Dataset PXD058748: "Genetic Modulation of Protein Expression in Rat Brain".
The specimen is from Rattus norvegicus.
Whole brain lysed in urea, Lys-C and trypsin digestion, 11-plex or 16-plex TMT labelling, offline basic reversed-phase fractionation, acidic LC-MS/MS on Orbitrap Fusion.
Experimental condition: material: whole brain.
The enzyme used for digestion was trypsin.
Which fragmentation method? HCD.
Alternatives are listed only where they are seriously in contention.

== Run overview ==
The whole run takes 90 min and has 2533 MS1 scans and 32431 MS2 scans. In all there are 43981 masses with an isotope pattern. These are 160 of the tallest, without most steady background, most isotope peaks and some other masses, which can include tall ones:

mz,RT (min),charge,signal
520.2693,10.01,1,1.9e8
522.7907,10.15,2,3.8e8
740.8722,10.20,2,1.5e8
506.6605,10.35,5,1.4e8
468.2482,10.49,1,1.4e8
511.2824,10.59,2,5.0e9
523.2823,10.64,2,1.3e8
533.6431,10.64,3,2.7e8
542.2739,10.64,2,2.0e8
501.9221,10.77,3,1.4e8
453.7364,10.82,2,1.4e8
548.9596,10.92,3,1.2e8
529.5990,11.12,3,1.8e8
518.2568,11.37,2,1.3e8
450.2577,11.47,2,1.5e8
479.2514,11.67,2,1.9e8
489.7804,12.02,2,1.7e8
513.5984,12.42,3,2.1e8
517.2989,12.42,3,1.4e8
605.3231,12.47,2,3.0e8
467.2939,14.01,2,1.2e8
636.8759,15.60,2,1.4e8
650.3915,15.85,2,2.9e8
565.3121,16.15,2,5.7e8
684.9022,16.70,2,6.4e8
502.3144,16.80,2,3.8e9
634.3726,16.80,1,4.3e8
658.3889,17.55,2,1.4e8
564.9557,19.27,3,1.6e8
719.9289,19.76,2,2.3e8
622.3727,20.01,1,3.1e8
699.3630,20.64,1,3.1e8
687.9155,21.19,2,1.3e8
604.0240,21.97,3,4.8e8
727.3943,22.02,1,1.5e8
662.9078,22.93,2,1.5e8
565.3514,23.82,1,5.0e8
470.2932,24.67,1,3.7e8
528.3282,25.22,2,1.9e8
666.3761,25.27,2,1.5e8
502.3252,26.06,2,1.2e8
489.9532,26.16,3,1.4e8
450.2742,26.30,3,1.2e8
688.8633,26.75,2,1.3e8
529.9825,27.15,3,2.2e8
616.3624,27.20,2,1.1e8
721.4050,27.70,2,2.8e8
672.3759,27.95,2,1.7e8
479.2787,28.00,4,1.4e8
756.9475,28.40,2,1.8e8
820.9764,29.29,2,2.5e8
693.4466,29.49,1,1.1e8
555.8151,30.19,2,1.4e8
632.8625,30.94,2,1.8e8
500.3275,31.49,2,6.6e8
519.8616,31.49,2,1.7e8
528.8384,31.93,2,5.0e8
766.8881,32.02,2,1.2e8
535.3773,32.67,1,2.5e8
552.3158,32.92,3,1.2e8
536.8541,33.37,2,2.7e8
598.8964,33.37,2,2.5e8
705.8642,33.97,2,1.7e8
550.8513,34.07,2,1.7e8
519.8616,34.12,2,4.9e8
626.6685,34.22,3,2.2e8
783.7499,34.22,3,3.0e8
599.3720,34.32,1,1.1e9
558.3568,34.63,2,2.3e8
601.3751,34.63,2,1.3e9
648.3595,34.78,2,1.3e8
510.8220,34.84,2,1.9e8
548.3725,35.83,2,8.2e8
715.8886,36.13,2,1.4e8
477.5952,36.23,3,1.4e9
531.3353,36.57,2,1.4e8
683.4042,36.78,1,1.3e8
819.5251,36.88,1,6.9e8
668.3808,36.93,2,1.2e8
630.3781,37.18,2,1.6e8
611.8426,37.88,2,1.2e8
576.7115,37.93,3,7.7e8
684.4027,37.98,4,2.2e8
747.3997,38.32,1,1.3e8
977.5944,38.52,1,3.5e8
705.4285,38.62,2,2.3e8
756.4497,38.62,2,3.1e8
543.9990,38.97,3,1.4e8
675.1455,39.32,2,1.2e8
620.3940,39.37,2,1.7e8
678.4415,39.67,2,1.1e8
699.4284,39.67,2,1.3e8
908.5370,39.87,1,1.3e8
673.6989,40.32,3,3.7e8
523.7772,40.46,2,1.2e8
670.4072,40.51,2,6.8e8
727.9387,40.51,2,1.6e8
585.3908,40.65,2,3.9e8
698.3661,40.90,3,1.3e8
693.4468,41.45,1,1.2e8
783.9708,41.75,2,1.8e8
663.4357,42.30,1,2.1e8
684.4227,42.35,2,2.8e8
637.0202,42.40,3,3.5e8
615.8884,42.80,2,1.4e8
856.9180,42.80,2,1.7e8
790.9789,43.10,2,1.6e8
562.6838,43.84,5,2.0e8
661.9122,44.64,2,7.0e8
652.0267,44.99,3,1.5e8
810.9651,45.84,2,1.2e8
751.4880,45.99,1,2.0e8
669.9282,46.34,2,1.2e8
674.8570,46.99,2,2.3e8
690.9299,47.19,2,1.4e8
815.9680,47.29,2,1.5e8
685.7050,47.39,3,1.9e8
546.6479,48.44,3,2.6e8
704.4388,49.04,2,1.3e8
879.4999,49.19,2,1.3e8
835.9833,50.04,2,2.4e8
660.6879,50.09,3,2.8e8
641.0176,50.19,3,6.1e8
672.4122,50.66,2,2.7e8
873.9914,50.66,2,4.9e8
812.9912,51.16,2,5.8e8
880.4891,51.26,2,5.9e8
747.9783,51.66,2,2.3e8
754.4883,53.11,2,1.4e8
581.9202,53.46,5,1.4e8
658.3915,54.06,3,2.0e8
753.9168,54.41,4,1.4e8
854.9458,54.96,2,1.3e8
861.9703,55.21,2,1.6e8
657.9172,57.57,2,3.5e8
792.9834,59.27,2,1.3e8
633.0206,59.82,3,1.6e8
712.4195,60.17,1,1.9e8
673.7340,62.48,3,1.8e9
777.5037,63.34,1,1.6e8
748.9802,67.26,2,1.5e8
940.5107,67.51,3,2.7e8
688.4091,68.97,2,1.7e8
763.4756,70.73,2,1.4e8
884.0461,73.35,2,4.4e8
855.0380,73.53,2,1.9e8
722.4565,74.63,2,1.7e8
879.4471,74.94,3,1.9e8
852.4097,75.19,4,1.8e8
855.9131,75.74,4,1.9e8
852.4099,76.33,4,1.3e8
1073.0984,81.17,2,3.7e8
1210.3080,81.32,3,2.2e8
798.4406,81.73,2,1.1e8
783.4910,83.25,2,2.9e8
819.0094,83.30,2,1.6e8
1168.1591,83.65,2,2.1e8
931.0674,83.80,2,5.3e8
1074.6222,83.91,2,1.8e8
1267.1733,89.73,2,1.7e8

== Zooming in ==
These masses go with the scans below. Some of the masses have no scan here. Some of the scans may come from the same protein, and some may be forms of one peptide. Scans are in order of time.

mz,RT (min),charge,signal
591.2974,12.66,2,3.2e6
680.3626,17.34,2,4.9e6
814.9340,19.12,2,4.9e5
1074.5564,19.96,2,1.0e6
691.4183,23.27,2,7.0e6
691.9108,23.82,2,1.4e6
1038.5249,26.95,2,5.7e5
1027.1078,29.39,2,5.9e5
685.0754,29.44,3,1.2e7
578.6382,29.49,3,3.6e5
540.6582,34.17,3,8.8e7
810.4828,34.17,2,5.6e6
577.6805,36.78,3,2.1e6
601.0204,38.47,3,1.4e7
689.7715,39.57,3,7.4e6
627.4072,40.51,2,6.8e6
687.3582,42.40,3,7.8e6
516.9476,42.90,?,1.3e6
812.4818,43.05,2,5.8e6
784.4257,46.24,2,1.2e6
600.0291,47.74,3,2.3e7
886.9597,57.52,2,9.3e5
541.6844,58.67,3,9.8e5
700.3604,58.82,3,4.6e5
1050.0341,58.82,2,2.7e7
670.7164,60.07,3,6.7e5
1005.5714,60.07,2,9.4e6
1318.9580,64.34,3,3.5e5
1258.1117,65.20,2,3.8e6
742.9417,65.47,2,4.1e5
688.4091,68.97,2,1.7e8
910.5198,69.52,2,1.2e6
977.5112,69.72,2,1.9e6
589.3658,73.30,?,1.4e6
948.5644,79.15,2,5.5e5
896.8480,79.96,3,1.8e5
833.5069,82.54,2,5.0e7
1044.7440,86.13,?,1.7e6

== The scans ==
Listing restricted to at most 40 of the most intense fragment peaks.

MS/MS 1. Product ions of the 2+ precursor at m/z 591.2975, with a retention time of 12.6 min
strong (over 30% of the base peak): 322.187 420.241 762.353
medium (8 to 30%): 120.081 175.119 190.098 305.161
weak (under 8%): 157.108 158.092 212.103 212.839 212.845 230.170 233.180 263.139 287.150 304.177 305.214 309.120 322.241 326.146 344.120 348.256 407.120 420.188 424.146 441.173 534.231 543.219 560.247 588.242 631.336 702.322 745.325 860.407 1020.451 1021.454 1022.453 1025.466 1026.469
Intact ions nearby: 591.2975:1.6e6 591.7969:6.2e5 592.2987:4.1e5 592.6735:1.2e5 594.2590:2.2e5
Matched peaks: y1+ at 175.119, y2+ at 322.187, y6+ at 762.353, b1+ at 420.241, b3+ at 631.336, b5+ at 860.407, y1-H2O+ at 157.108, y1-NH3+ at 158.092, y2-H2O+ at 304.177, y2-NH3+ at 305.161, y3-NH3+ at 420.188, y4-NH3+ at 534.231, y6-NH3+ at 745.325, internal PN at 212.103, internal PNN at 326.146, internal NND at 344.120, internal PNND at 441.173, internal PNNDF at 588.242, imm F at 120.081, whole tag at 305.214
Candidate peptides:
1. [TMTpro]-DPNNDFR - 95%
From: Thioredoxin domain-containing protein 17 (Txndc17, B0K010)

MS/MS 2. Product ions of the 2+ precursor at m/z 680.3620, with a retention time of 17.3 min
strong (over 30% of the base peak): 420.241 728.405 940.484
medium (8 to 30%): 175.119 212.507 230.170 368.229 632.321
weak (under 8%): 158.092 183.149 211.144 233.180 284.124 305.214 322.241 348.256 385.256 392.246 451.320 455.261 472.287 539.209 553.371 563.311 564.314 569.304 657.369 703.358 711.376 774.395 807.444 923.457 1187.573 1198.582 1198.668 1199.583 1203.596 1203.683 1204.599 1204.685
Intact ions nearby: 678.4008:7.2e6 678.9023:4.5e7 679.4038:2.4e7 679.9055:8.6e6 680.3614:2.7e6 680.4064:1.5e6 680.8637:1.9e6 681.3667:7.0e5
Matched peaks: y1+ at 175.119, y3+ at 385.256, y4+ at 472.287, y6+ at 657.369, y7+ at 728.405, y9+ at 940.484, b1+ at 420.241, b3+ at 632.321, b4+ at 703.358, b5+ at 774.395, y1-NH3+ at 158.092, y3-NH3+ at 368.229, y4-NH3+ at 455.261, y5-NH3+ at 569.304, y7-NH3+ at 711.376, y9-NH3+ at 923.457, a1+ at 392.246, internal PI-CO at 183.149, internal PI at 211.144, internal PDA at 284.124, whole tag at 305.214
Candidate peptides:
1. [TMTpro]-DPDAANSPIR - 99%
From: Cadherin 11 (Cdh11, F1MAH6)

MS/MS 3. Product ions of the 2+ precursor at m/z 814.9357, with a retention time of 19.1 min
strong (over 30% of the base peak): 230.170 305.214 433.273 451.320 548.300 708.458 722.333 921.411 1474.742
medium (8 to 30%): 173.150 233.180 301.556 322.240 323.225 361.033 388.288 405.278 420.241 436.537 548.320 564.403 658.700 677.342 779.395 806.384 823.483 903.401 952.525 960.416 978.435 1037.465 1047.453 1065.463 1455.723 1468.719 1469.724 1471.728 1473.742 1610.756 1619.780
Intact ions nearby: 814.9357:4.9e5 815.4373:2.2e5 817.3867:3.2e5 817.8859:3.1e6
Matched peaks: y1+ at 451.320, y2+ at 564.403, y4+ at 708.458, y5+ at 823.483, y6+ at 952.525, b1+ at 433.273, b2+ at 548.300, b3+ at 677.342, b4+ at 806.384, b5+ at 921.411, b6+ at 978.435, b7+ at 1065.463, b5-H2O+ at 903.401, b6-H2O+ at 960.416, b7-H2O+ at 1047.453, a1+ at 405.278, a7+ at 1037.465, whole tag at 305.214
Candidate peptides:
1. [TMTpro]-QDEEDGSLK[TMTpro] - 99%
From: FRY like transcription coactivator (Fryl, D3ZQY4)

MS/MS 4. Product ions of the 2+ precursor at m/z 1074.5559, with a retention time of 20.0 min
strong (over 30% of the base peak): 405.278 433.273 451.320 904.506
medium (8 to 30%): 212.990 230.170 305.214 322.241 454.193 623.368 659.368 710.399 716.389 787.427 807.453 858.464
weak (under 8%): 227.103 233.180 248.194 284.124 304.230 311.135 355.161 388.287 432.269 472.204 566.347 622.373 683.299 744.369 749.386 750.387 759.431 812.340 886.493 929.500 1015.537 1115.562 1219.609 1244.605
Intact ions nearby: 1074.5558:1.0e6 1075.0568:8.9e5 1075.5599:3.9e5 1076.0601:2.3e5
Matched peaks: y1+ at 451.320, y2+ at 566.347, y3+ at 623.368, y4+ at 710.399, y5+ at 807.453, y6+ at 904.506, y9+ at 1219.609, b1+ at 433.273, b3+ at 659.368, b4+ at 716.389, b5+ at 787.427, b6+ at 858.464, b7+ at 929.500, b9+ at 1115.562, b10+ at 1244.605, y6-H2O+ at 886.493, y7-H2O+ at 1015.537, a1+ at 405.278, a5+ at 759.431, internal PE at 227.103, internal PEG at 284.124, internal PEGA at 355.161, internal PPSGD at 454.193, whole tag at 305.214
Candidate peptides:
1. [TMTpro]-QPEGAAAGEEPPSGDK[TMTpro] - 99%
From: Synapse-associated protein 1 (Syap1, A6K2N4)

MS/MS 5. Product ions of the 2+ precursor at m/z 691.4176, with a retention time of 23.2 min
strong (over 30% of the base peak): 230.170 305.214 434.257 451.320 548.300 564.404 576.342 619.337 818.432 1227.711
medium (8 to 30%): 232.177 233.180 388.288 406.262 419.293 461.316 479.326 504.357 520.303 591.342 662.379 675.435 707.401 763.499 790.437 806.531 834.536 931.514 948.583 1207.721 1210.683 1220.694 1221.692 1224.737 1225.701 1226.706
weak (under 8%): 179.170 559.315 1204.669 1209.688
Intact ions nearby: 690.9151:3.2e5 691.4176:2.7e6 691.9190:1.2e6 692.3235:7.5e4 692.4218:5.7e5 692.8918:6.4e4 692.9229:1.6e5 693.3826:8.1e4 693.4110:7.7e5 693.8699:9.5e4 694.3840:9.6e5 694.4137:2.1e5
Matched peaks: y1+ at 451.320, y2+ at 564.404, y4+ at 763.499, y5+ at 834.536, y6+ at 948.583, b1+ at 434.257, b2+ at 548.300, b3+ at 619.337, b5+ at 818.432, b6+ at 931.514, y3-NH3+ at 675.435, a1+ at 406.262, a2+ at 520.303, a3+ at 591.342, a5+ at 790.437, whole tag at 305.214
Candidate peptides:
1. [TMTpro]-ENAAQLK[TMTpro] - 75%
From: TBC1 domain family, member 10b (Predicted) (Tbc1d10b, A6I9M3), if the peptide is right

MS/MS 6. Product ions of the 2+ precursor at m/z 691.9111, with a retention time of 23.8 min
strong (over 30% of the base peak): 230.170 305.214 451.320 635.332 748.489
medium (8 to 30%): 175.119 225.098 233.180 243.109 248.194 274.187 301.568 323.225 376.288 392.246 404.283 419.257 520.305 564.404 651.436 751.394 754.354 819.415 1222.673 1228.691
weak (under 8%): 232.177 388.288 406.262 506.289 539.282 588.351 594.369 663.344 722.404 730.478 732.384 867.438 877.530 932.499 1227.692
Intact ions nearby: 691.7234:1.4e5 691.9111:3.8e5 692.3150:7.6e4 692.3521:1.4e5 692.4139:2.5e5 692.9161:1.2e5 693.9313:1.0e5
Matched peaks: y1+ at 451.320, y2+ at 564.404, y3+ at 651.436, y4+ at 748.489, b1+ at 392.246, b3+ at 520.305, b4+ at 635.332, b5+ at 732.384, b6+ at 819.415, b7+ at 932.499, y4-H2O+ at 730.478, whole tag at 305.214
Candidate peptides:
1. [TMTpro]-SGADPSLK[TMTpro] - 99%
From: Oxysterol-binding protein-related protein 1 (Osbpl1a, Q8K4M9)

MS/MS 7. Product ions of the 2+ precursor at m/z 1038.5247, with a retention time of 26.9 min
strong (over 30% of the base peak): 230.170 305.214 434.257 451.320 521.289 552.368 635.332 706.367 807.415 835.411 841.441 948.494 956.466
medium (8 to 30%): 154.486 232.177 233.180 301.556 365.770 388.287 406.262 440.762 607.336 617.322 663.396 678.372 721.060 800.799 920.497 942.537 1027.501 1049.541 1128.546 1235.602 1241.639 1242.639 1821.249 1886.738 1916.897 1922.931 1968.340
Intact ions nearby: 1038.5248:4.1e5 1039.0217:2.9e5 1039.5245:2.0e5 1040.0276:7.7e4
Matched peaks: y1+ at 451.320, y2+ at 552.368, y4+ at 841.441, y5+ at 956.466, y6+ at 1027.501, y7+ at 1128.546, y8+ at 1241.639, b1+ at 434.257, b2+ at 521.289, b3+ at 635.332, b4+ at 706.367, b5+ at 835.411, b6+ at 948.494, b7+ at 1049.541, b9+ at 1235.602, y3-H2O+ at 663.396, b3-H2O+ at 617.322, a1+ at 406.262, a3+ at 607.336, a4+ at 678.372, a5+ at 807.415, a6+ at 920.497, whole tag at 305.214, y8+ isotope at 1242.639
Candidate peptides:
1. [TMTpro]-ESNAELTADC[Carbamidomethyl]ETK[TMTpro] - 99%
From: Kininogen-1 (Kng1, P08934)

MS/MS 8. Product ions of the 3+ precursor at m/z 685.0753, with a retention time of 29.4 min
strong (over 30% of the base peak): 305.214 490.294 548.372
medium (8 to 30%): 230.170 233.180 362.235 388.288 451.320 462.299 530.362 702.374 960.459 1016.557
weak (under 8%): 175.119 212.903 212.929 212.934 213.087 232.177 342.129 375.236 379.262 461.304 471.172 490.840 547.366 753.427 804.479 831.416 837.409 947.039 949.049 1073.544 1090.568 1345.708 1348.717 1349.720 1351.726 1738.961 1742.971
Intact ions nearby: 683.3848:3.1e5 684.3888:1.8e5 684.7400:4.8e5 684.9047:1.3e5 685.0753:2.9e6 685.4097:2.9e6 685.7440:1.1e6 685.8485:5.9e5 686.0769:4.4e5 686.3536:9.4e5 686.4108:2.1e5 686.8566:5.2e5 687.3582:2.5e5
Matched peaks: y1+ at 451.320, y2+ at 548.372, y3++ at 490.840, b1+ at 362.235, b2+ at 490.294, b4+ at 702.374, b5+ at 831.416, b6+ at 960.459, b7+ at 1073.544, b8++ at 753.427, y2-H2O+ at 530.362, a2+ at 462.299, internal PD at 213.087, internal PDE at 342.129, internal PDEE at 471.172, internal EELK[TMTpro] at 804.479, internal PDEELK[TMTpro] at 1016.557, whole tag at 305.214
Candidate peptides:
1. [TMTpro]-GQPDEELK[TMTpro]PK[TMTpro] - 99%
From: Tyrosine--tRNA ligase, cytoplasmic (Yars1, Q4KM49)

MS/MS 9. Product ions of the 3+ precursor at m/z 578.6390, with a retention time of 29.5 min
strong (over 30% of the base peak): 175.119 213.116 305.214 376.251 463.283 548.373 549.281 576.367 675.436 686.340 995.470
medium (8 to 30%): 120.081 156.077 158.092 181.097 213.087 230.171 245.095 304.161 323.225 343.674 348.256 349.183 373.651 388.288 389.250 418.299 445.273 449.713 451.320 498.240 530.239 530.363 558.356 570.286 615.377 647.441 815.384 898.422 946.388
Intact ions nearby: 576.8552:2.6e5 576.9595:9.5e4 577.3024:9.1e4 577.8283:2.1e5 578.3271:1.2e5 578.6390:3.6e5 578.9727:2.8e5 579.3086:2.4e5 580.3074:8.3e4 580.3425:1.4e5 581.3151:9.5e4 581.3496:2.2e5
Matched peaks: y1+ at 175.119, y3+ at 389.250, y4+ at 549.281, y5+ at 686.340, y5++ at 343.674, y6+ at 815.384, y8++ at 530.239, b1+ at 376.251, b2+ at 463.283, b3+ at 576.367, b4+ at 675.436, y1-NH3+ at 158.092, y7-CH4SO+ at 898.422, y8-CH4SO+ at 995.470, y8-CH4SO++ at 498.240, b2-H2O+ at 445.273, b3-H2O+ at 558.356, a1+ at 348.256, a3+ at 548.373, a4+ at 647.441, internal PM[Oxidation] at 245.095, whole tag at 305.214
Candidate peptides:
1. [TMTpro]-ASLVPM[Oxidation]EHC[Carbamidomethyl]ITR - 99%
From: SPARC-like protein 1 (Sparcl1, P24054)

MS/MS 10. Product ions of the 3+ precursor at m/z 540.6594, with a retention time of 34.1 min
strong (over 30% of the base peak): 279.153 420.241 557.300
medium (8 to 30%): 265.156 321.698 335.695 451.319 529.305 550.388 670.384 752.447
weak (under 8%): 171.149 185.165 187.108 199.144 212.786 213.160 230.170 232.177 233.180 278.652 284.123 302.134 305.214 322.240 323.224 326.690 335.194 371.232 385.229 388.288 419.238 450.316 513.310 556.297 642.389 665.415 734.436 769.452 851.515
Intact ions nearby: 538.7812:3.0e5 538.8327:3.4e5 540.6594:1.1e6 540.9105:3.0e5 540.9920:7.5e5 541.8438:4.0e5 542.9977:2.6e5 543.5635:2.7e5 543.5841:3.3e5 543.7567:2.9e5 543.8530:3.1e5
Matched peaks: y1+ at 451.319, y2+ at 550.388, y3+ at 665.415, y4+ at 752.447, y5+ at 851.515, b1+ at 420.241, b2+ at 557.300, b2++ at 279.153, b3+ at 670.384, b3++ at 335.695, b4+ at 769.452, b4++ at 385.229, y4-H2O+ at 734.436, b3-H2O++ at 326.690, a2+ at 529.305, a3+ at 642.389, internal VV-CO at 171.149, internal LV-CO at 185.165, internal VS at 187.108, internal VV at 199.144, internal LV at 213.160, internal VSD-H2O at 284.123, internal VSD at 302.134, whole tag at 305.214
Candidate peptides:
1. [TMTpro]-DHLVVSDVK[TMTpro] - 99%
From: Neuronal cell adhesion molecule (Nrcam, P97686)

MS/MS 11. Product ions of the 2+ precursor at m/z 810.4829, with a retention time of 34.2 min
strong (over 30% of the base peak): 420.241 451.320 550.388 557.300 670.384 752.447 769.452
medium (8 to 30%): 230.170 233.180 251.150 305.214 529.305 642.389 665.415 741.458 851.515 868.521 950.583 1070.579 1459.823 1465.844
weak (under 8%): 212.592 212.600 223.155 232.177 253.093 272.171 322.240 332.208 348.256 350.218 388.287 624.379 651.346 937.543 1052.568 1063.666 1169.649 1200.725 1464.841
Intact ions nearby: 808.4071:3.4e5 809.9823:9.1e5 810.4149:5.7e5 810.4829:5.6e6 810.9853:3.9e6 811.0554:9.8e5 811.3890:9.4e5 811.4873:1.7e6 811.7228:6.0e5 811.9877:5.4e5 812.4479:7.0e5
Same neutral mass as scan 10, at another charge and at about the same time. Recurring here: that scan's b2+, b3+, b4+, y1+, y2+, y3+, y4+ and y5+.
Matched peaks: y1+ at 451.320, y2+ at 550.388, y3+ at 665.415, y4+ at 752.447, y5+ at 851.515, y6+ at 950.583, y7+ at 1063.666, y8+ at 1200.725, b1+ at 420.241, b2+ at 557.300, b3+ at 670.384, b4+ at 769.452, b5+ at 868.521, b7+ at 1070.579, b8+ at 1169.649, b6-H2O+ at 937.543, b7-H2O+ at 1052.568, a2+ at 529.305, a3+ at 642.389, a4+ at 741.458, internal HL-CO at 223.155, internal HL at 251.150, internal HLV at 350.218, whole tag at 305.214
Candidate peptides:
1. [TMTpro]-DHLVVSDVK[TMTpro] - 99%
From: Neuronal cell adhesion molecule (Nrcam, P97686)

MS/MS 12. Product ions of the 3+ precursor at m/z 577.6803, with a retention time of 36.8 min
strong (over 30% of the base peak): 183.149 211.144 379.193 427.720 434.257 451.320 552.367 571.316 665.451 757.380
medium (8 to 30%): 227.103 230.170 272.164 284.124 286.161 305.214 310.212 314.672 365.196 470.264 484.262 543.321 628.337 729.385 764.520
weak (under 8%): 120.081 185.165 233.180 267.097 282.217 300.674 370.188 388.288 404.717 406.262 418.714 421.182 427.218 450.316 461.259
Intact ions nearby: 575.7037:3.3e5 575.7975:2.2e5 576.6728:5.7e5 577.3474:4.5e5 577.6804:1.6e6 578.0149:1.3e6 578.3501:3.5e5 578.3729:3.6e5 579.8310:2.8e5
Matched peaks: y1+ at 451.320, y2+ at 552.367, y3+ at 665.451, y4+ at 764.520, b1+ at 434.257, b2+ at 571.316, b2++ at 286.161, b3+ at 628.337, b3++ at 314.672, b4+ at 757.380, b4++ at 379.193, b5++ at 427.720, b6++ at 484.262, b4-H2O++ at 370.188, b5-H2O++ at 418.714, a1+ at 406.262, a2+ at 543.321, a4+ at 729.385, internal PL-CO at 183.149, internal PL at 211.144, internal EP at 227.103, internal GEP at 284.124, internal PLV at 310.212, internal HGEP at 421.182, whole tag at 305.214
Candidate peptides:
1. [TMTpro]-EHGEPLVITK[TMTpro] - 99%
From: Shroom family member 2 (Shroom2, A0ABK0LPP2)

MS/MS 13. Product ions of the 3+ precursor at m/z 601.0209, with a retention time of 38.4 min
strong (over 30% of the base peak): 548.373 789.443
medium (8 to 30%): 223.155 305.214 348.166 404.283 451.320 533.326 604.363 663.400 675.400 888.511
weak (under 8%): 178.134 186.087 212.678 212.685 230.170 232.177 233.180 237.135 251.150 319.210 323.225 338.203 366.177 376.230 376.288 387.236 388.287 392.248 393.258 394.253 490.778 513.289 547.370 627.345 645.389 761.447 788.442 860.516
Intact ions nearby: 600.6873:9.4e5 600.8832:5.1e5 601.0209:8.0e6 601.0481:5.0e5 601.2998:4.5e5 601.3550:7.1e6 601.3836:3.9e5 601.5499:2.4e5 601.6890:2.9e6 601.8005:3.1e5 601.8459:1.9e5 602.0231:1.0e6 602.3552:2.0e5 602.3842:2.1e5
Matched peaks: y1+ at 451.320, y2+ at 548.373, y3+ at 663.400, b1+ at 404.283, b2+ at 533.326, b3+ at 604.363, b4+ at 675.400, b5+ at 789.443, b6+ at 888.511, b7++ at 513.289, b9++ at 627.345, y3-H2O+ at 645.389, a1+ at 376.288, a5+ at 761.447, a6+ at 860.516, internal AN at 186.087, internal HI-CO at 223.155, internal VH at 237.135, internal HI at 251.150, internal HID at 366.177, whole tag at 305.214
Candidate peptides:
1. [TMTpro]-VEAANVHIDPK[TMTpro] - 99%
From: Cadherin 11 (Cdh11, F1MAH6)

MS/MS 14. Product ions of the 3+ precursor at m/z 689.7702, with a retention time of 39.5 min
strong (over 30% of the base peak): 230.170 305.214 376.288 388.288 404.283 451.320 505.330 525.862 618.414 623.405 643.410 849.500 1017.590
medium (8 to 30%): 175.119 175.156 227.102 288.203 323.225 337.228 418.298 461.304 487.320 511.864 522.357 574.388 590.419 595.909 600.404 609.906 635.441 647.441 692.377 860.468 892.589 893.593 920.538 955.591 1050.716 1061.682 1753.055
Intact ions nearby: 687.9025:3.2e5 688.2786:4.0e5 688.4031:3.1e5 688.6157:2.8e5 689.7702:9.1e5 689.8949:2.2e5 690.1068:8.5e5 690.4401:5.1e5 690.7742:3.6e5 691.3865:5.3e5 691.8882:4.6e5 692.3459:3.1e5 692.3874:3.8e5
Matched peaks: y1+ at 451.320, y2+ at 522.357, y3+ at 623.405, y5+ at 849.500, y6+ at 920.538, y7+ at 1017.590, b1+ at 404.283, b2+ at 505.330, b3+ at 618.414, b4+ at 1050.716, b4++ at 525.862, b5++ at 574.388, b6++ at 609.906, b2-H2O+ at 487.320, b3-H2O+ at 600.404, a1+ at 376.288, a3+ at 590.419, internal PE at 227.102, internal TIK[TMTpro] at 647.441, whole tag at 305.214
Candidate peptides:
1. [TMTpro]-VTIK[TMTpro]PAPETAK[TMTpro] - 99%
From: Complement C3 (C3, P01026)

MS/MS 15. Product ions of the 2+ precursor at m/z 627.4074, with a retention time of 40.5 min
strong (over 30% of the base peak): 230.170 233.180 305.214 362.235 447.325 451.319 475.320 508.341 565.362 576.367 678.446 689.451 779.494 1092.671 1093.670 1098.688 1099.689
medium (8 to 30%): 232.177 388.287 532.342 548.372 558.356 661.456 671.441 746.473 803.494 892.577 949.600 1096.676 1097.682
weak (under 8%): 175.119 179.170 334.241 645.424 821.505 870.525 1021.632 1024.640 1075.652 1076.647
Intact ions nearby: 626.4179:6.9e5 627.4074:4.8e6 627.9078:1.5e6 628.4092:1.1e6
Matched peaks: y1+ at 451.319, y2+ at 508.341, y3+ at 565.362, y4+ at 678.446, y5+ at 779.494, b2+ at 475.320, b3+ at 576.367, b4+ at 689.451, b5+ at 746.473, b6+ at 803.494, b3-H2O+ at 558.356, b4-H2O+ at 671.441, a2+ at 447.325, a3+ at 548.372, a4+ at 661.456, whole tag at 305.214
Candidate peptides:
1. [TMTpro]-AVTLGGK[TMTpro] - 25%

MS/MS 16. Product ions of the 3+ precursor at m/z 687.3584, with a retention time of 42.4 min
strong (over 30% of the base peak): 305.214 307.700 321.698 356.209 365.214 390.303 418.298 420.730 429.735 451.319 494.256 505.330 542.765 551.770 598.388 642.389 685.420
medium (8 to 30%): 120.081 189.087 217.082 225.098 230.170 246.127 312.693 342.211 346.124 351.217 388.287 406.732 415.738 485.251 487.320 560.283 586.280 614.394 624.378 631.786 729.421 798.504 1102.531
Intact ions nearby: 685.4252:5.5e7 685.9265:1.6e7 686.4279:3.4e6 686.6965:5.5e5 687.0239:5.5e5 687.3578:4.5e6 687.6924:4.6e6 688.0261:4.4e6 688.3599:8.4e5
Matched peaks: y1+ at 451.319, y2+ at 598.388, y3+ at 685.420, y4+ at 798.504, b1+ at 418.298, b2+ at 505.330, b3+ at 642.389, b3++ at 321.698, b4+ at 729.421, b4++ at 365.214, b5++ at 429.735, b6++ at 494.256, b7+ at 1102.531, b7++ at 551.770, b8++ at 631.786, b2-H2O+ at 487.320, b3-H2O+ at 624.378, b3-H2O++ at 312.693, b4-H2O++ at 356.209, b5-H2O++ at 420.730, b6-H2O++ at 485.251, b7-H2O++ at 542.765, a1+ at 390.303, a3+ at 614.394, internal SE-CO at 189.087, internal SE at 217.082, internal SH at 225.098, internal SEE at 346.124, imm F at 120.081, whole tag at 305.214
Candidate peptides:
1. [TMTpro]-ISHSEEDC[Carbamidomethyl]LSFK[TMTpro] - 99%
From: Complement C3 (C3, P01026)

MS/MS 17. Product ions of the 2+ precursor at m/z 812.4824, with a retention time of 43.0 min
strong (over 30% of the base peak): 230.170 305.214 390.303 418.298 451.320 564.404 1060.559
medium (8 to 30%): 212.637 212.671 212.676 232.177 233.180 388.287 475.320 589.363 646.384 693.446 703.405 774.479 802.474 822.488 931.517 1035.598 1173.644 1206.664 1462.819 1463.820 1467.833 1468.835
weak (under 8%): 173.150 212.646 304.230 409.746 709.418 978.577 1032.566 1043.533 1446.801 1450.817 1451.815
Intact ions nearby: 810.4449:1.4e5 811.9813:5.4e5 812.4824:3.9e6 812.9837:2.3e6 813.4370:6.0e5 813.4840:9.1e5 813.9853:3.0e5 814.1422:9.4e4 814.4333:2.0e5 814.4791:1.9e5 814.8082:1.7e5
Matched peaks: y1+ at 451.320, y2+ at 564.404, y3+ at 693.446, y4+ at 822.488, y6+ at 978.577, y7+ at 1035.598, y9+ at 1206.664, b1+ at 418.298, b2+ at 475.320, b3+ at 589.363, b4+ at 646.384, b5+ at 703.405, b6+ at 802.474, b7+ at 931.517, b8+ at 1060.559, b9+ at 1173.644, b8-NH3+ at 1043.533, a1+ at 390.303, a6+ at 774.479, a8+ at 1032.566, whole tag at 305.214
Candidate peptides:
1. [TMTpro]-IGNGGVEEIK[TMTpro] - 99%
From: non-specific serine/threonine protein kinase (Stk38l, A0ABK0LVI7)

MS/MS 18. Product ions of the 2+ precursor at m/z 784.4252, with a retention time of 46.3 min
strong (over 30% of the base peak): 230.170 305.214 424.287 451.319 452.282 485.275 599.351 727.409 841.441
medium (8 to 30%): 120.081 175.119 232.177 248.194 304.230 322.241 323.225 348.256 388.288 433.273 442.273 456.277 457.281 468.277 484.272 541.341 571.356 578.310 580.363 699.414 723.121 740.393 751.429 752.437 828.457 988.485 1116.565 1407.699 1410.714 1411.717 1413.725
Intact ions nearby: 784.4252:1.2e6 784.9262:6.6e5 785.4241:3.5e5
Matched peaks: y1+ at 451.319, y2+ at 580.363, y3+ at 740.393, y4+ at 841.441, y6+ at 1116.565, b1+ at 452.282, b2+ at 599.351, b3+ at 727.409, b4+ at 828.457, b5+ at 988.485, a1+ at 424.287, a2+ at 571.356, a3+ at 699.414, imm F at 120.081, whole tag at 305.214
Candidate peptides:
1. [TMTpro]-FFQTC[Carbamidomethyl]EK[TMTpro] - 99%
From: Solute carrier family 53 member 1 (Xpr1, A0A8I6GL93)

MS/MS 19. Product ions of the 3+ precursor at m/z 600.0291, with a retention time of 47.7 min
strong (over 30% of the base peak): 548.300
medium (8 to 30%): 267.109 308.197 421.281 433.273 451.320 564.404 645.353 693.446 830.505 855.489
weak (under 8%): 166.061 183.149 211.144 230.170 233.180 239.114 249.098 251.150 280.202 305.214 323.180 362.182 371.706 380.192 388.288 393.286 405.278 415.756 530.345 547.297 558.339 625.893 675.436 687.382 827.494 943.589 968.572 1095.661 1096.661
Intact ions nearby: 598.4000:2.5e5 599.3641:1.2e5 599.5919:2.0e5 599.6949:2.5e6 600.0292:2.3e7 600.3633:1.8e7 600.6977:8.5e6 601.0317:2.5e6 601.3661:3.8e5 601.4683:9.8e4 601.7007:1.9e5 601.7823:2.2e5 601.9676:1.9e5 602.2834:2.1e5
Matched peaks: y1+ at 451.320, y2+ at 564.404, y3+ at 693.446, y4+ at 830.505, y4++ at 415.756, y5+ at 943.589, y8++ at 625.893, b1+ at 433.273, b2+ at 548.300, b3+ at 645.353, b5+ at 855.489, b6+ at 968.572, y3-H2O+ at 675.436, a1+ at 405.278, a5+ at 827.494, internal PI-CO at 183.149, internal PI at 211.144, internal HE-CO at 239.114, internal HE-H2O at 249.098, internal IH at 251.150, internal HE at 267.109, internal PPI at 308.197, internal IHE-H2O at 362.182, internal IHE at 380.192, internal PPII at 421.281, internal PPIIH at 558.339, internal PPIIHE at 687.382, whole tag at 305.214
Candidate peptides:
1. [TMTpro]-QDPPIIHELK[TMTpro] - 99%
From: DnaJ (Hsp40) homolog, subfamily B, member 4 (Dnajb4, A0A9K3Y755)

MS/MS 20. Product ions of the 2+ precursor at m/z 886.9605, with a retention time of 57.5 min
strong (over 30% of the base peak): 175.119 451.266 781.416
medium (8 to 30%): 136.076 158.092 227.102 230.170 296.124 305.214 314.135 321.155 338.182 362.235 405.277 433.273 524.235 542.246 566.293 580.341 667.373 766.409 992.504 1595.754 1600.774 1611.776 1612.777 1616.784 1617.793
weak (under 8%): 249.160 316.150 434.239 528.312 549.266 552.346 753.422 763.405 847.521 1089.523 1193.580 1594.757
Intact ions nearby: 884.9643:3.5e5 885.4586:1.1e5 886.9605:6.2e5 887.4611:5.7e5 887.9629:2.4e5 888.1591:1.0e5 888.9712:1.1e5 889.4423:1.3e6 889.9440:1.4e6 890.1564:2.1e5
Matched peaks: y1+ at 175.119, y2+ at 338.182, y3+ at 451.266, y4+ at 566.293, y6+ at 766.409, y8+ at 992.504, y10+ at 1193.580, b1+ at 362.235, b2+ at 433.273, b3+ at 580.341, b4+ at 667.373, b5+ at 781.416, y1-NH3+ at 158.092, y2-NH3+ at 321.155, y3-NH3+ at 434.239, y4-NH3+ at 549.266, y9-NH3+ at 1089.523, b5-H2O+ at 763.405, a2+ at 405.277, a3+ at 552.346, a5+ at 753.422, internal PE at 227.102, internal PES-H2O at 296.124, internal PES at 314.135, internal SLD at 316.150, internal PESLD at 542.246, imm Y at 136.076, whole tag at 305.214
Candidate peptides:
1. [TMTpro]-GAFSNPESLDLYR - 99%
From: Acetoacetyl-CoA synthetase (Aacs, Q9JMI1)

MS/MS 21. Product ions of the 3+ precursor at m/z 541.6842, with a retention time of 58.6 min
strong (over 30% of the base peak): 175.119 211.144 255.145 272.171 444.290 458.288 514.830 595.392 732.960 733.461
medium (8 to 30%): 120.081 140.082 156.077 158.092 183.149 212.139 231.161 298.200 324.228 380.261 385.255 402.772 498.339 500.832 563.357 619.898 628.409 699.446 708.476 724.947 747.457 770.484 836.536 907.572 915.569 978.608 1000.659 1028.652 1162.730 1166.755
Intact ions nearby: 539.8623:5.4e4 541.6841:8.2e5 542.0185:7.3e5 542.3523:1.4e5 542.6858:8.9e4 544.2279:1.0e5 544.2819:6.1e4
Matched peaks: y1+ at 175.119, y2+ at 272.171, y3+ at 385.255, y4+ at 498.339, y5+ at 595.392, y5++ at 298.200, y6+ at 708.476, y7+ at 836.536, y8+ at 907.572, y9+ at 978.608, y11+ at 1162.730, b1++ at 231.161, b6+ at 915.569, b6++ at 458.288, b7+ at 1028.652, b7++ at 514.830, b8++ at 563.357, b9++ at 619.898, y1-NH3+ at 158.092, y2-NH3+ at 255.145, b3-NH3+ at 628.409, b4-NH3+ at 699.446, b5-NH3+ at 770.484, a7+ at 1000.659, internal LP-CO at 183.149, internal LP at 211.144, internal LPL at 324.228
Candidate peptides:
1. [TMTpro]-RALAAQLPLIPR - 99%
From: Oxaloacetate tautomerase Fahd2a, mitochondrial (Fahd2a, B2RYW9)

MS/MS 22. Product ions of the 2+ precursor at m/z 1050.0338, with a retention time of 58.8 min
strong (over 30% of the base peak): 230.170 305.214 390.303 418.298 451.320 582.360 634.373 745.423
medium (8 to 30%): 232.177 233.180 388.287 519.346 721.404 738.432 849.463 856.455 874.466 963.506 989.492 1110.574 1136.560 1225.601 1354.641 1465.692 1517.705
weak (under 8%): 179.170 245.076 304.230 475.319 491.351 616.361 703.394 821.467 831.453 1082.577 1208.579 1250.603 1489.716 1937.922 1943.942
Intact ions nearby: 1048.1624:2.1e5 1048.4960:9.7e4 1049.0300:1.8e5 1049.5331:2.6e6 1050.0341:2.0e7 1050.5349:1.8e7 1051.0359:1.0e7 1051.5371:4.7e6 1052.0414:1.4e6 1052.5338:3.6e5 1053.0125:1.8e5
Matched peaks: y1+ at 451.320, y2+ at 582.360, y3+ at 745.423, y4+ at 874.466, y5+ at 989.492, y6+ at 1136.560, y7+ at 1250.603, y9+ at 1465.692, b1+ at 418.298, b2+ at 519.346, b3+ at 634.373, b4+ at 721.404, b5+ at 849.463, b6+ at 963.506, b7+ at 1110.574, b8+ at 1225.601, b9+ at 1354.641, b10+ at 1517.705, y4-H2O+ at 856.455, b3-H2O+ at 616.361, b4-H2O+ at 703.394, b5-H2O+ at 831.453, b8-NH3+ at 1208.579, a1+ at 390.303, a2+ at 491.351, a5+ at 821.467, a7+ at 1082.577, a10+ at 1489.716, internal DE at 245.076, whole tag at 305.214
Candidate peptides:
1. [TMTpro]-LTDSQNFDEYMK[TMTpro] - 99%
From: Fatty acid-binding protein, brain (Fabp7, P55051)

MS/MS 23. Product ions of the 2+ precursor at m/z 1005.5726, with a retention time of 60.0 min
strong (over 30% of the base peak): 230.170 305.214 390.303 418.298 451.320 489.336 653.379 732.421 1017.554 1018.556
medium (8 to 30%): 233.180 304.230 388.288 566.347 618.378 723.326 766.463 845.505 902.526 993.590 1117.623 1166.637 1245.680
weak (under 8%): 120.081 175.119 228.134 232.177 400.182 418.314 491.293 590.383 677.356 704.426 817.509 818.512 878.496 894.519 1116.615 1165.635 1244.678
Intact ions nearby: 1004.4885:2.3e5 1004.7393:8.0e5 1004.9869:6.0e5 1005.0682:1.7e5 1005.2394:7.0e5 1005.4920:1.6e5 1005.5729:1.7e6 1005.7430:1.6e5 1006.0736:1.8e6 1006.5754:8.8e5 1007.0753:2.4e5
Matched peaks: y1+ at 451.320, y2+ at 566.347, y3+ at 653.379, y4+ at 766.463, y5+ at 894.519, y6+ at 993.590, y8+ at 1165.635, b1+ at 418.298, b2+ at 489.336, b3+ at 618.378, b4+ at 732.421, b5+ at 845.505, b6+ at 902.526, b7+ at 1017.554, b8+ at 1116.615, b9+ at 1244.678, a1+ at 390.303, a3+ at 590.383, a4+ at 704.426, a5+ at 817.509, internal NL at 228.134, internal NLGD at 400.182, whole tag at 305.214, a5+ isotope at 818.512, b7+ isotope at 1018.556
Candidate peptides:
1. [TMTpro]-IAENLGDVQISDK[TMTpro] - 99%
From: RCG39494, isoform CRA_b (rCG_39494, A6I6V5)

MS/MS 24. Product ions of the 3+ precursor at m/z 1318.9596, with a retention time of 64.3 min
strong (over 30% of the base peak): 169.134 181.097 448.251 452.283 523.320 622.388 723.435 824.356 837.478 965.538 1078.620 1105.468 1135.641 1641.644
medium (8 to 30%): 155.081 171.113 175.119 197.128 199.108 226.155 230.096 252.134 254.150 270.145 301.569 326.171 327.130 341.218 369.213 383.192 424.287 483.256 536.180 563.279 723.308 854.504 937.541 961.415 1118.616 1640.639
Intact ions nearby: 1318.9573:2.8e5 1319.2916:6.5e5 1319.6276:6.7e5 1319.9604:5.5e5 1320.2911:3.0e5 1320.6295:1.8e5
Matched peaks: y1+ at 175.119, y4+ at 448.251, y5+ at 563.279, y6+ at 723.308, y7+ at 824.356, y8+ at 961.415, y10+ at 1105.468, y14+ at 1640.639, b1+ at 452.283, b2+ at 523.320, b3+ at 622.388, b4+ at 723.435, b5+ at 837.478, b6+ at 965.538, b7+ at 1078.620, b8+ at 1135.641, b8-NH3+ at 1118.616, a1+ at 424.287, a6+ at 937.541, internal GP at 155.081, internal PV-CO at 169.134, internal AV at 171.113, internal PT-H2O at 181.097, internal PV at 197.128, internal PT at 199.108, internal APT-H2O at 252.134, internal GPV at 254.150, internal APT at 270.145, internal PVE at 326.171, internal PTAV at 369.213, internal GPVE at 383.192, internal PTAVN at 483.256, internal PC[Carbamidomethyl]YD at 536.180, y14+ isotope at 1641.644
Candidate peptides:
1. [TMTpro]-FAVTNQIGPVEVDSAPTAVNPC[Carbamidomethyl]YDGSHTC[Carbamidomethyl]DTTAR - 90%
From: Nidogen-2 (Nid2, B5DFC9)

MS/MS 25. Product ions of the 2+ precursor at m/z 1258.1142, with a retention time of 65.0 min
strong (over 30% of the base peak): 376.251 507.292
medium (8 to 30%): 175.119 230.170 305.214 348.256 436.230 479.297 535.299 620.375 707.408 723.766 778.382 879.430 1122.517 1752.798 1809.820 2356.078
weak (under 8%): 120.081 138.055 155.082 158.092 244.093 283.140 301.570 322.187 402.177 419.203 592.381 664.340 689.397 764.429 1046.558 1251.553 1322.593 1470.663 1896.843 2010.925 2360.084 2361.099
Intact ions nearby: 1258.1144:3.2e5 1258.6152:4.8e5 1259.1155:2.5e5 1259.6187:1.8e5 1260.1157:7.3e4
Matched peaks: y1+ at 175.119, y2+ at 322.187, y3+ at 436.230, y4+ at 535.299, y5+ at 664.340, y6+ at 778.382, y7+ at 879.430, y9+ at 1122.517, y10+ at 1251.553, y11+ at 1322.593, b1+ at 376.251, b2+ at 507.292, b3+ at 620.375, b4+ at 707.408, b5+ at 764.429, b8+ at 1046.558, y1-NH3+ at 158.092, y3-NH3+ at 419.203, b4-H2O+ at 689.397, a1+ at 348.256, a2+ at 479.297, a3+ at 592.381, internal GP at 155.082, internal EN at 244.093, internal PGQ at 283.140, imm F at 120.081, whole tag at 305.214
Candidate peptides:
1. [TMTpro]-AMLSGPGQFAENETNEVNFR - 99%
From: Elongin-C (Eloc, P83941)

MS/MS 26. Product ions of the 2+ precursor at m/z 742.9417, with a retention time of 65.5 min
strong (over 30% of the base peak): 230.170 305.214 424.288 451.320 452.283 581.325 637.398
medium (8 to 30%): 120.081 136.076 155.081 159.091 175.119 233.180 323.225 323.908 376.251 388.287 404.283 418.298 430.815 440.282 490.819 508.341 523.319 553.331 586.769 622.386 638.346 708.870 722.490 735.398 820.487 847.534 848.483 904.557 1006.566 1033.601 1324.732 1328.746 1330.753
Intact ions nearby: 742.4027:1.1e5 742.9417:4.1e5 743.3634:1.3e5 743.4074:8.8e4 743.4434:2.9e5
Matched peaks: y1+ at 451.320, y2+ at 637.398, y4+ at 847.534, y5+ at 904.557, y6+ at 1033.601, b1+ at 452.283, b2+ at 581.325, b3+ at 638.346, b4+ at 735.398, b5+ at 848.483, a1+ at 424.288, a2+ at 553.331, a5+ at 820.487, internal GP at 155.081, imm F at 120.081, imm W at 159.091, whole tag at 305.214
Candidate peptides:
1. [TMTpro]-FEGPLWK[TMTpro] - 99%
From: Oxysterol-binding protein-related protein 1 (Osbpl1a, Q8K4M9)

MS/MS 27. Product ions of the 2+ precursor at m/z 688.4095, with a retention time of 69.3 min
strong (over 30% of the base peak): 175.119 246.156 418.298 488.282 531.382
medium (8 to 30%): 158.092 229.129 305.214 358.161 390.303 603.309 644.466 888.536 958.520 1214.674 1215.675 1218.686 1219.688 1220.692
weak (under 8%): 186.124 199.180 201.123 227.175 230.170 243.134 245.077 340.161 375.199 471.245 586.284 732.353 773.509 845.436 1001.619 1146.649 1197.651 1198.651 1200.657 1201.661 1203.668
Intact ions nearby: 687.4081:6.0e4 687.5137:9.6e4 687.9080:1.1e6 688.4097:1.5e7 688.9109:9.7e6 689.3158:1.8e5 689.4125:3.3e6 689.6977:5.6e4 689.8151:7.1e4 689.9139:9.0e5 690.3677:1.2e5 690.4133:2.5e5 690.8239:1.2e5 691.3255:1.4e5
Matched peaks: y1+ at 175.119, y2+ at 246.156, y3+ at 375.199, y4+ at 488.282, y5+ at 603.309, y6+ at 732.353, y7+ at 845.436, y8+ at 958.520, b1+ at 418.298, b2+ at 531.382, b3+ at 644.466, b4+ at 773.509, b5+ at 888.536, b6+ at 1001.619, y1-NH3+ at 158.092, y2-NH3+ at 229.129, y5-NH3+ at 586.284, a1+ at 390.303, internal LI-CO at 199.180, internal LI at 227.175, internal IE at 243.134, internal ED at 245.077, internal IED at 358.161, internal LIED at 471.245, whole tag at 305.214
Candidate peptides:
1. [TMTpro]-LLIEDLEAR - 99%
From: NADH dehydrogenase [ubiquinone] 1 alpha subcomplex subunit 13 (Yjefn3, A0ABK0LD16)

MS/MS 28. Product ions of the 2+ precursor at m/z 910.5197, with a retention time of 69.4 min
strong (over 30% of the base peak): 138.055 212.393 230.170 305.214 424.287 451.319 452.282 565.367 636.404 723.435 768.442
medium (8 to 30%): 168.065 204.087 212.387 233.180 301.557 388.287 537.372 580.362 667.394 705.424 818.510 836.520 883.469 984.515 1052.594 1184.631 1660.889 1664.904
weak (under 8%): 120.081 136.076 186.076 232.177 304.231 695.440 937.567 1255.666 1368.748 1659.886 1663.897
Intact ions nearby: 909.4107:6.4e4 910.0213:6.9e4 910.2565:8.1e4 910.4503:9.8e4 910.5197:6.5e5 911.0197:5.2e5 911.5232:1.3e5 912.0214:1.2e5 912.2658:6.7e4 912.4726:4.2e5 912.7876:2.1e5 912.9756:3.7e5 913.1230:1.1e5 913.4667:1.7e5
Matched peaks: y1+ at 451.319, y2+ at 580.362, y3+ at 667.394, y4+ at 768.442, y5+ at 883.469, y6+ at 984.515, y8+ at 1184.631, y9+ at 1255.666, y10+ at 1368.748, b1+ at 452.282, b2+ at 565.367, b3+ at 636.404, b4+ at 723.435, b5+ at 836.520, b6+ at 937.567, b7+ at 1052.594, b4-H2O+ at 705.424, b5-H2O+ at 818.510, a1+ at 424.287, a2+ at 537.372, a4+ at 695.440, imm F at 120.081, whole tag at 305.214
Candidate peptides:
1. [TMTpro]-FLASLTDTSEK[TMTpro] - 99%
From: Sacsin (Sacs, D4A1D3)

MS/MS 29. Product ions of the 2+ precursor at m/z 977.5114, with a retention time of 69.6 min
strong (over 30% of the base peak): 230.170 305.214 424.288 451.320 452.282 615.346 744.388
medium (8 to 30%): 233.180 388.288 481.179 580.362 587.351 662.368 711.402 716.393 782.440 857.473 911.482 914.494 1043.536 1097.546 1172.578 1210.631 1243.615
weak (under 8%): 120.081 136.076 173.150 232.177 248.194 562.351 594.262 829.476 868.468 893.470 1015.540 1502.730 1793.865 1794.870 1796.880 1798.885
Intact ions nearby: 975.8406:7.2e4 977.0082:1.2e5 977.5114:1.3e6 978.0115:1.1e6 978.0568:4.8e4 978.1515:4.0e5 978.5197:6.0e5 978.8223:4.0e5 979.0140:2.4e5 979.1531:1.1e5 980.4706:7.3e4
Matched peaks: y1+ at 451.320, y2+ at 580.362, y3+ at 711.402, y4+ at 782.440, y5+ at 911.482, y7+ at 1097.546, y8+ at 1210.631, y10+ at 1502.730, b1+ at 452.282, b2+ at 615.346, b3+ at 744.388, b4+ at 857.473, b5+ at 914.494, b6+ at 1043.536, b7+ at 1172.578, b8+ at 1243.615, y2-H2O+ at 562.351, y5-H2O+ at 893.470, a1+ at 424.288, a2+ at 587.351, a3+ at 716.393, a4+ at 829.476, a6+ at 1015.540, imm F at 120.081, imm Y at 136.076, whole tag at 305.214
Candidate peptides:
1. [TMTpro]-FYELGEEAMEK[TMTpro] - 99%
From: Potassium voltage-gated channel subfamily A member 1 (Kcna1, P10499)

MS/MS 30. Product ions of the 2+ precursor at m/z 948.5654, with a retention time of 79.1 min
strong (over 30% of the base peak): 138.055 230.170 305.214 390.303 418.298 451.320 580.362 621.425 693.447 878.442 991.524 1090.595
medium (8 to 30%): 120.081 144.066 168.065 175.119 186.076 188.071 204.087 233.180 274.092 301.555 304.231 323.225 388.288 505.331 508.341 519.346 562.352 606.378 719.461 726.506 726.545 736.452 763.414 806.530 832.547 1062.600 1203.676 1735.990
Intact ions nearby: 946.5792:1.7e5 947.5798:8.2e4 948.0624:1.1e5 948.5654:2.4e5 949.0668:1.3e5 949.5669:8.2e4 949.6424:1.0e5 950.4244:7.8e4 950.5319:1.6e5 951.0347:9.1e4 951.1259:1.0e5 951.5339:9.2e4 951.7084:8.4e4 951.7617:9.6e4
Matched peaks: y1+ at 451.320, y2+ at 580.362, y3+ at 693.447, y4+ at 806.530, b1+ at 418.298, b2+ at 519.346, b4+ at 763.414, b5+ at 878.442, b6+ at 991.524, b7+ at 1090.595, b8+ at 1203.676, y2-H2O+ at 562.352, a1+ at 390.303, a7+ at 1062.600, whole tag at 305.214
Candidate peptides:
1. [TMTpro]-LTEDDLVLLEK[TMTpro] - 99%
From: Phospholipase A-2-activating protein (Plaa, P54319)

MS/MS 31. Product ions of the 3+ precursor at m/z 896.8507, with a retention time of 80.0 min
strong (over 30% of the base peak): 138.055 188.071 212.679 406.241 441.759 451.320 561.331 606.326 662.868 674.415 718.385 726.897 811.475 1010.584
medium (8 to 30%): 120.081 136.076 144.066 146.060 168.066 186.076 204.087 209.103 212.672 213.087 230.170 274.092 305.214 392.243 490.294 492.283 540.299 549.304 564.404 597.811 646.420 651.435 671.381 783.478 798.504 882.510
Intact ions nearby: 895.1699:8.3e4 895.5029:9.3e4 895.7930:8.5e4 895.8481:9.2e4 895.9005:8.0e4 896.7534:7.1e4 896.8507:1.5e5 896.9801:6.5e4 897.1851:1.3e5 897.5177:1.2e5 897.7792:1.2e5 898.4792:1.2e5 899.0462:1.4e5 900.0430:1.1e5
Matched peaks: y1+ at 451.320, y2+ at 564.404, y3+ at 651.435, y4+ at 798.504, y6+ at 1010.584, b2+ at 490.294, b3+ at 561.331, b4+ at 674.415, b5+ at 811.475, b5++ at 406.241, b6+ at 882.510, b6++ at 441.759, b7++ at 492.283, b8++ at 549.304, b9++ at 606.326, b10++ at 662.868, b11++ at 726.897, b8-H2O++ at 540.299, b9-NH3++ at 597.811, b11-NH3++ at 718.385, a4+ at 646.420, a5+ at 783.478, internal HA at 209.103, internal PD at 213.087, imm F at 120.081, whole tag at 305.214
Candidate peptides:
1. [TMTpro]-ANALHATNNLQIIPDFSLK[TMTpro] - 99%
From: Ankyrin repeat and FYVE domain containing 1 (Ankfy1, A0A8I5Y6Q8)

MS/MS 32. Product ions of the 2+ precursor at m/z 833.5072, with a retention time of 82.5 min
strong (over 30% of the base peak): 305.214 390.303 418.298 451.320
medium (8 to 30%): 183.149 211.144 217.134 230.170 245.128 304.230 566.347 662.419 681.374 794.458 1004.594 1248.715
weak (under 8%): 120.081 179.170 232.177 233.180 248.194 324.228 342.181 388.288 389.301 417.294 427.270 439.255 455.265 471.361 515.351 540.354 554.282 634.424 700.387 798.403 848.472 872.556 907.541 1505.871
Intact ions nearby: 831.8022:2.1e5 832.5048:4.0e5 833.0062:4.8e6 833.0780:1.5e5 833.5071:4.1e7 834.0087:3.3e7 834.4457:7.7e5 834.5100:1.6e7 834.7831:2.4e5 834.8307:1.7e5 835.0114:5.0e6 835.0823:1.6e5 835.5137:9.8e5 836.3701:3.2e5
Matched peaks: y1+ at 451.320, y2+ at 566.347, y3+ at 681.374, y4+ at 794.458, y5+ at 907.541, y6+ at 1004.594, y8+ at 1248.715, b1+ at 418.298, b2+ at 515.351, b3+ at 662.419, b5+ at 872.556, a1+ at 390.303, a3+ at 634.424, internal PI-CO at 183.149, internal PI at 211.144, internal PF-CO at 217.134, internal PF at 245.128, internal PII at 324.228, internal PFP at 342.181, internal PIID at 439.255, internal PFPI at 455.265, internal PIIDD at 554.282, imm F at 120.081, whole tag at 305.214
Candidate peptides:
1. [TMTpro]-LPFPIIDDK[TMTpro] - 99%
From: Peroxiredoxin-6 (Prdx6, O35244)

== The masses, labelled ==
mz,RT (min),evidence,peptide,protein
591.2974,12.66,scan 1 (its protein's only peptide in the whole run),[TMTpro]-DPNNDFR,Txndc17 (rests on one peptide)
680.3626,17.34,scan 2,[TMTpro]-DPDAANSPIR,Cdh11
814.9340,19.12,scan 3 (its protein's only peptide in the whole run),[TMTpro]-QDEEDGSLK[TMTpro],Fryl (rests on one peptide)
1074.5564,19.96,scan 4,[TMTpro]-QPEGAAAGEEPPSGDK[TMTpro],Syap1
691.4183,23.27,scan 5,[TMTpro]-ENAAQLK[TMTpro] (uncertain),"Tbc1d10b, if the peptide is right"
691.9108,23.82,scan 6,[TMTpro]-SGADPSLK[TMTpro],Osbpl1a
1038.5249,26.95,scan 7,[TMTpro]-ESNAELTADC[Carbamidomethyl]ETK[TMTpro],Kng1
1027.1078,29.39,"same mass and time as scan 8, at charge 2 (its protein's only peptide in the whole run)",[TMTpro]-GQPDEELK[TMTpro]PK[TMTpro],Yars1 (rests on one peptide)
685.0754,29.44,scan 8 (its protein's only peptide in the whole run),[TMTpro]-GQPDEELK[TMTpro]PK[TMTpro],Yars1 (rests on one peptide)
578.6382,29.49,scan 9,[TMTpro]-ASLVPM[Oxidation]EHC[Carbamidomethyl]ITR,Sparcl1
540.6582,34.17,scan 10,[TMTpro]-DHLVVSDVK[TMTpro],Nrcam
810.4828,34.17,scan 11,[TMTpro]-DHLVVSDVK[TMTpro],Nrcam
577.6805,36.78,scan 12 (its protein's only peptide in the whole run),[TMTpro]-EHGEPLVITK[TMTpro],Shroom2 (rests on one peptide)
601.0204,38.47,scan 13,[TMTpro]-VEAANVHIDPK[TMTpro],Cdh11
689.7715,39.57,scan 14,[TMTpro]-VTIK[TMTpro]PAPETAK[TMTpro],C3
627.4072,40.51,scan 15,[TMTpro]-AVTLGGK[TMTpro] (only a guess),-
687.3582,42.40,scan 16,[TMTpro]-ISHSEEDC[Carbamidomethyl]LSFK[TMTpro],C3
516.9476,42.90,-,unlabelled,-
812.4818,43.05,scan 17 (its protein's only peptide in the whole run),[TMTpro]-IGNGGVEEIK[TMTpro],Stk38l (rests on one peptide)
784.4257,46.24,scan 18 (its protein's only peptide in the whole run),[TMTpro]-FFQTC[Carbamidomethyl]EK[TMTpro],Xpr1 (rests on one peptide)
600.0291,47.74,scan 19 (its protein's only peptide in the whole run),[TMTpro]-QDPPIIHELK[TMTpro],Dnajb4 (rests on one peptide)
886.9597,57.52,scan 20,[TMTpro]-GAFSNPESLDLYR,Aacs
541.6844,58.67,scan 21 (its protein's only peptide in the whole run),[TMTpro]-RALAAQLPLIPR,Fahd2a (rests on one peptide)
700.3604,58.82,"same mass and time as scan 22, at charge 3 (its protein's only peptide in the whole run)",[TMTpro]-LTDSQNFDEYMK[TMTpro],Fabp7 (rests on one peptide)
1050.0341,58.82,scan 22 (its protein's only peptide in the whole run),[TMTpro]-LTDSQNFDEYMK[TMTpro],Fabp7 (rests on one peptide)
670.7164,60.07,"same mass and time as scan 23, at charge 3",[TMTpro]-IAENLGDVQISDK[TMTpro],"RCG39494, isoform CRA_b (A6I6V5)"
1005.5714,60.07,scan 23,[TMTpro]-IAENLGDVQISDK[TMTpro],"RCG39494, isoform CRA_b (A6I6V5)"
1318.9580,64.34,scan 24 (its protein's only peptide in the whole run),[TMTpro]-FAVTNQIGPVEVDSAPTAVNPC[Carbamidomethyl]YDGSHTC[Carbamidomethyl]DTTAR,Nid2 (rests on one peptide)
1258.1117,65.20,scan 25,[TMTpro]-AMLSGPGQFAENETNEVNFR,Eloc
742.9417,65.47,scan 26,[TMTpro]-FEGPLWK[TMTpro],Osbpl1a
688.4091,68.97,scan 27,[TMTpro]-LLIEDLEAR,Yjefn3
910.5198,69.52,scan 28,[TMTpro]-FLASLTDTSEK[TMTpro],Sacs
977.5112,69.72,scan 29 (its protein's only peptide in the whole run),[TMTpro]-FYELGEEAMEK[TMTpro],Kcna1 (rests on one peptide)
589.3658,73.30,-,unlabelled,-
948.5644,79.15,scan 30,[TMTpro]-LTEDDLVLLEK[TMTpro],Plaa
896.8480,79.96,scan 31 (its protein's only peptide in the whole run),[TMTpro]-ANALHATNNLQIIPDFSLK[TMTpro],Ankfy1 (rests on one peptide)
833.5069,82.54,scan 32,[TMTpro]-LPFPIIDDK[TMTpro],Prdx6
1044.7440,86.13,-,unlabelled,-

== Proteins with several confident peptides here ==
- Scans 2 and 13: 2 peptides of Cadherin 11 (Cdh11, F1MAH6). These scans cover residues 347-357 and 409-418 of its 796 residues.
- Scans 6 and 26: 2 peptides of Oxysterol-binding protein-related protein 1 (Osbpl1a, Q8K4M9). These scans cover residues 198-205 and 238-244 of its 950 residues.
- Scans 14 and 16: 2 peptides of Complement C3 (C3, P01026). These scans cover residues 1365-1375 and 1451-1462 of its 1663 residues.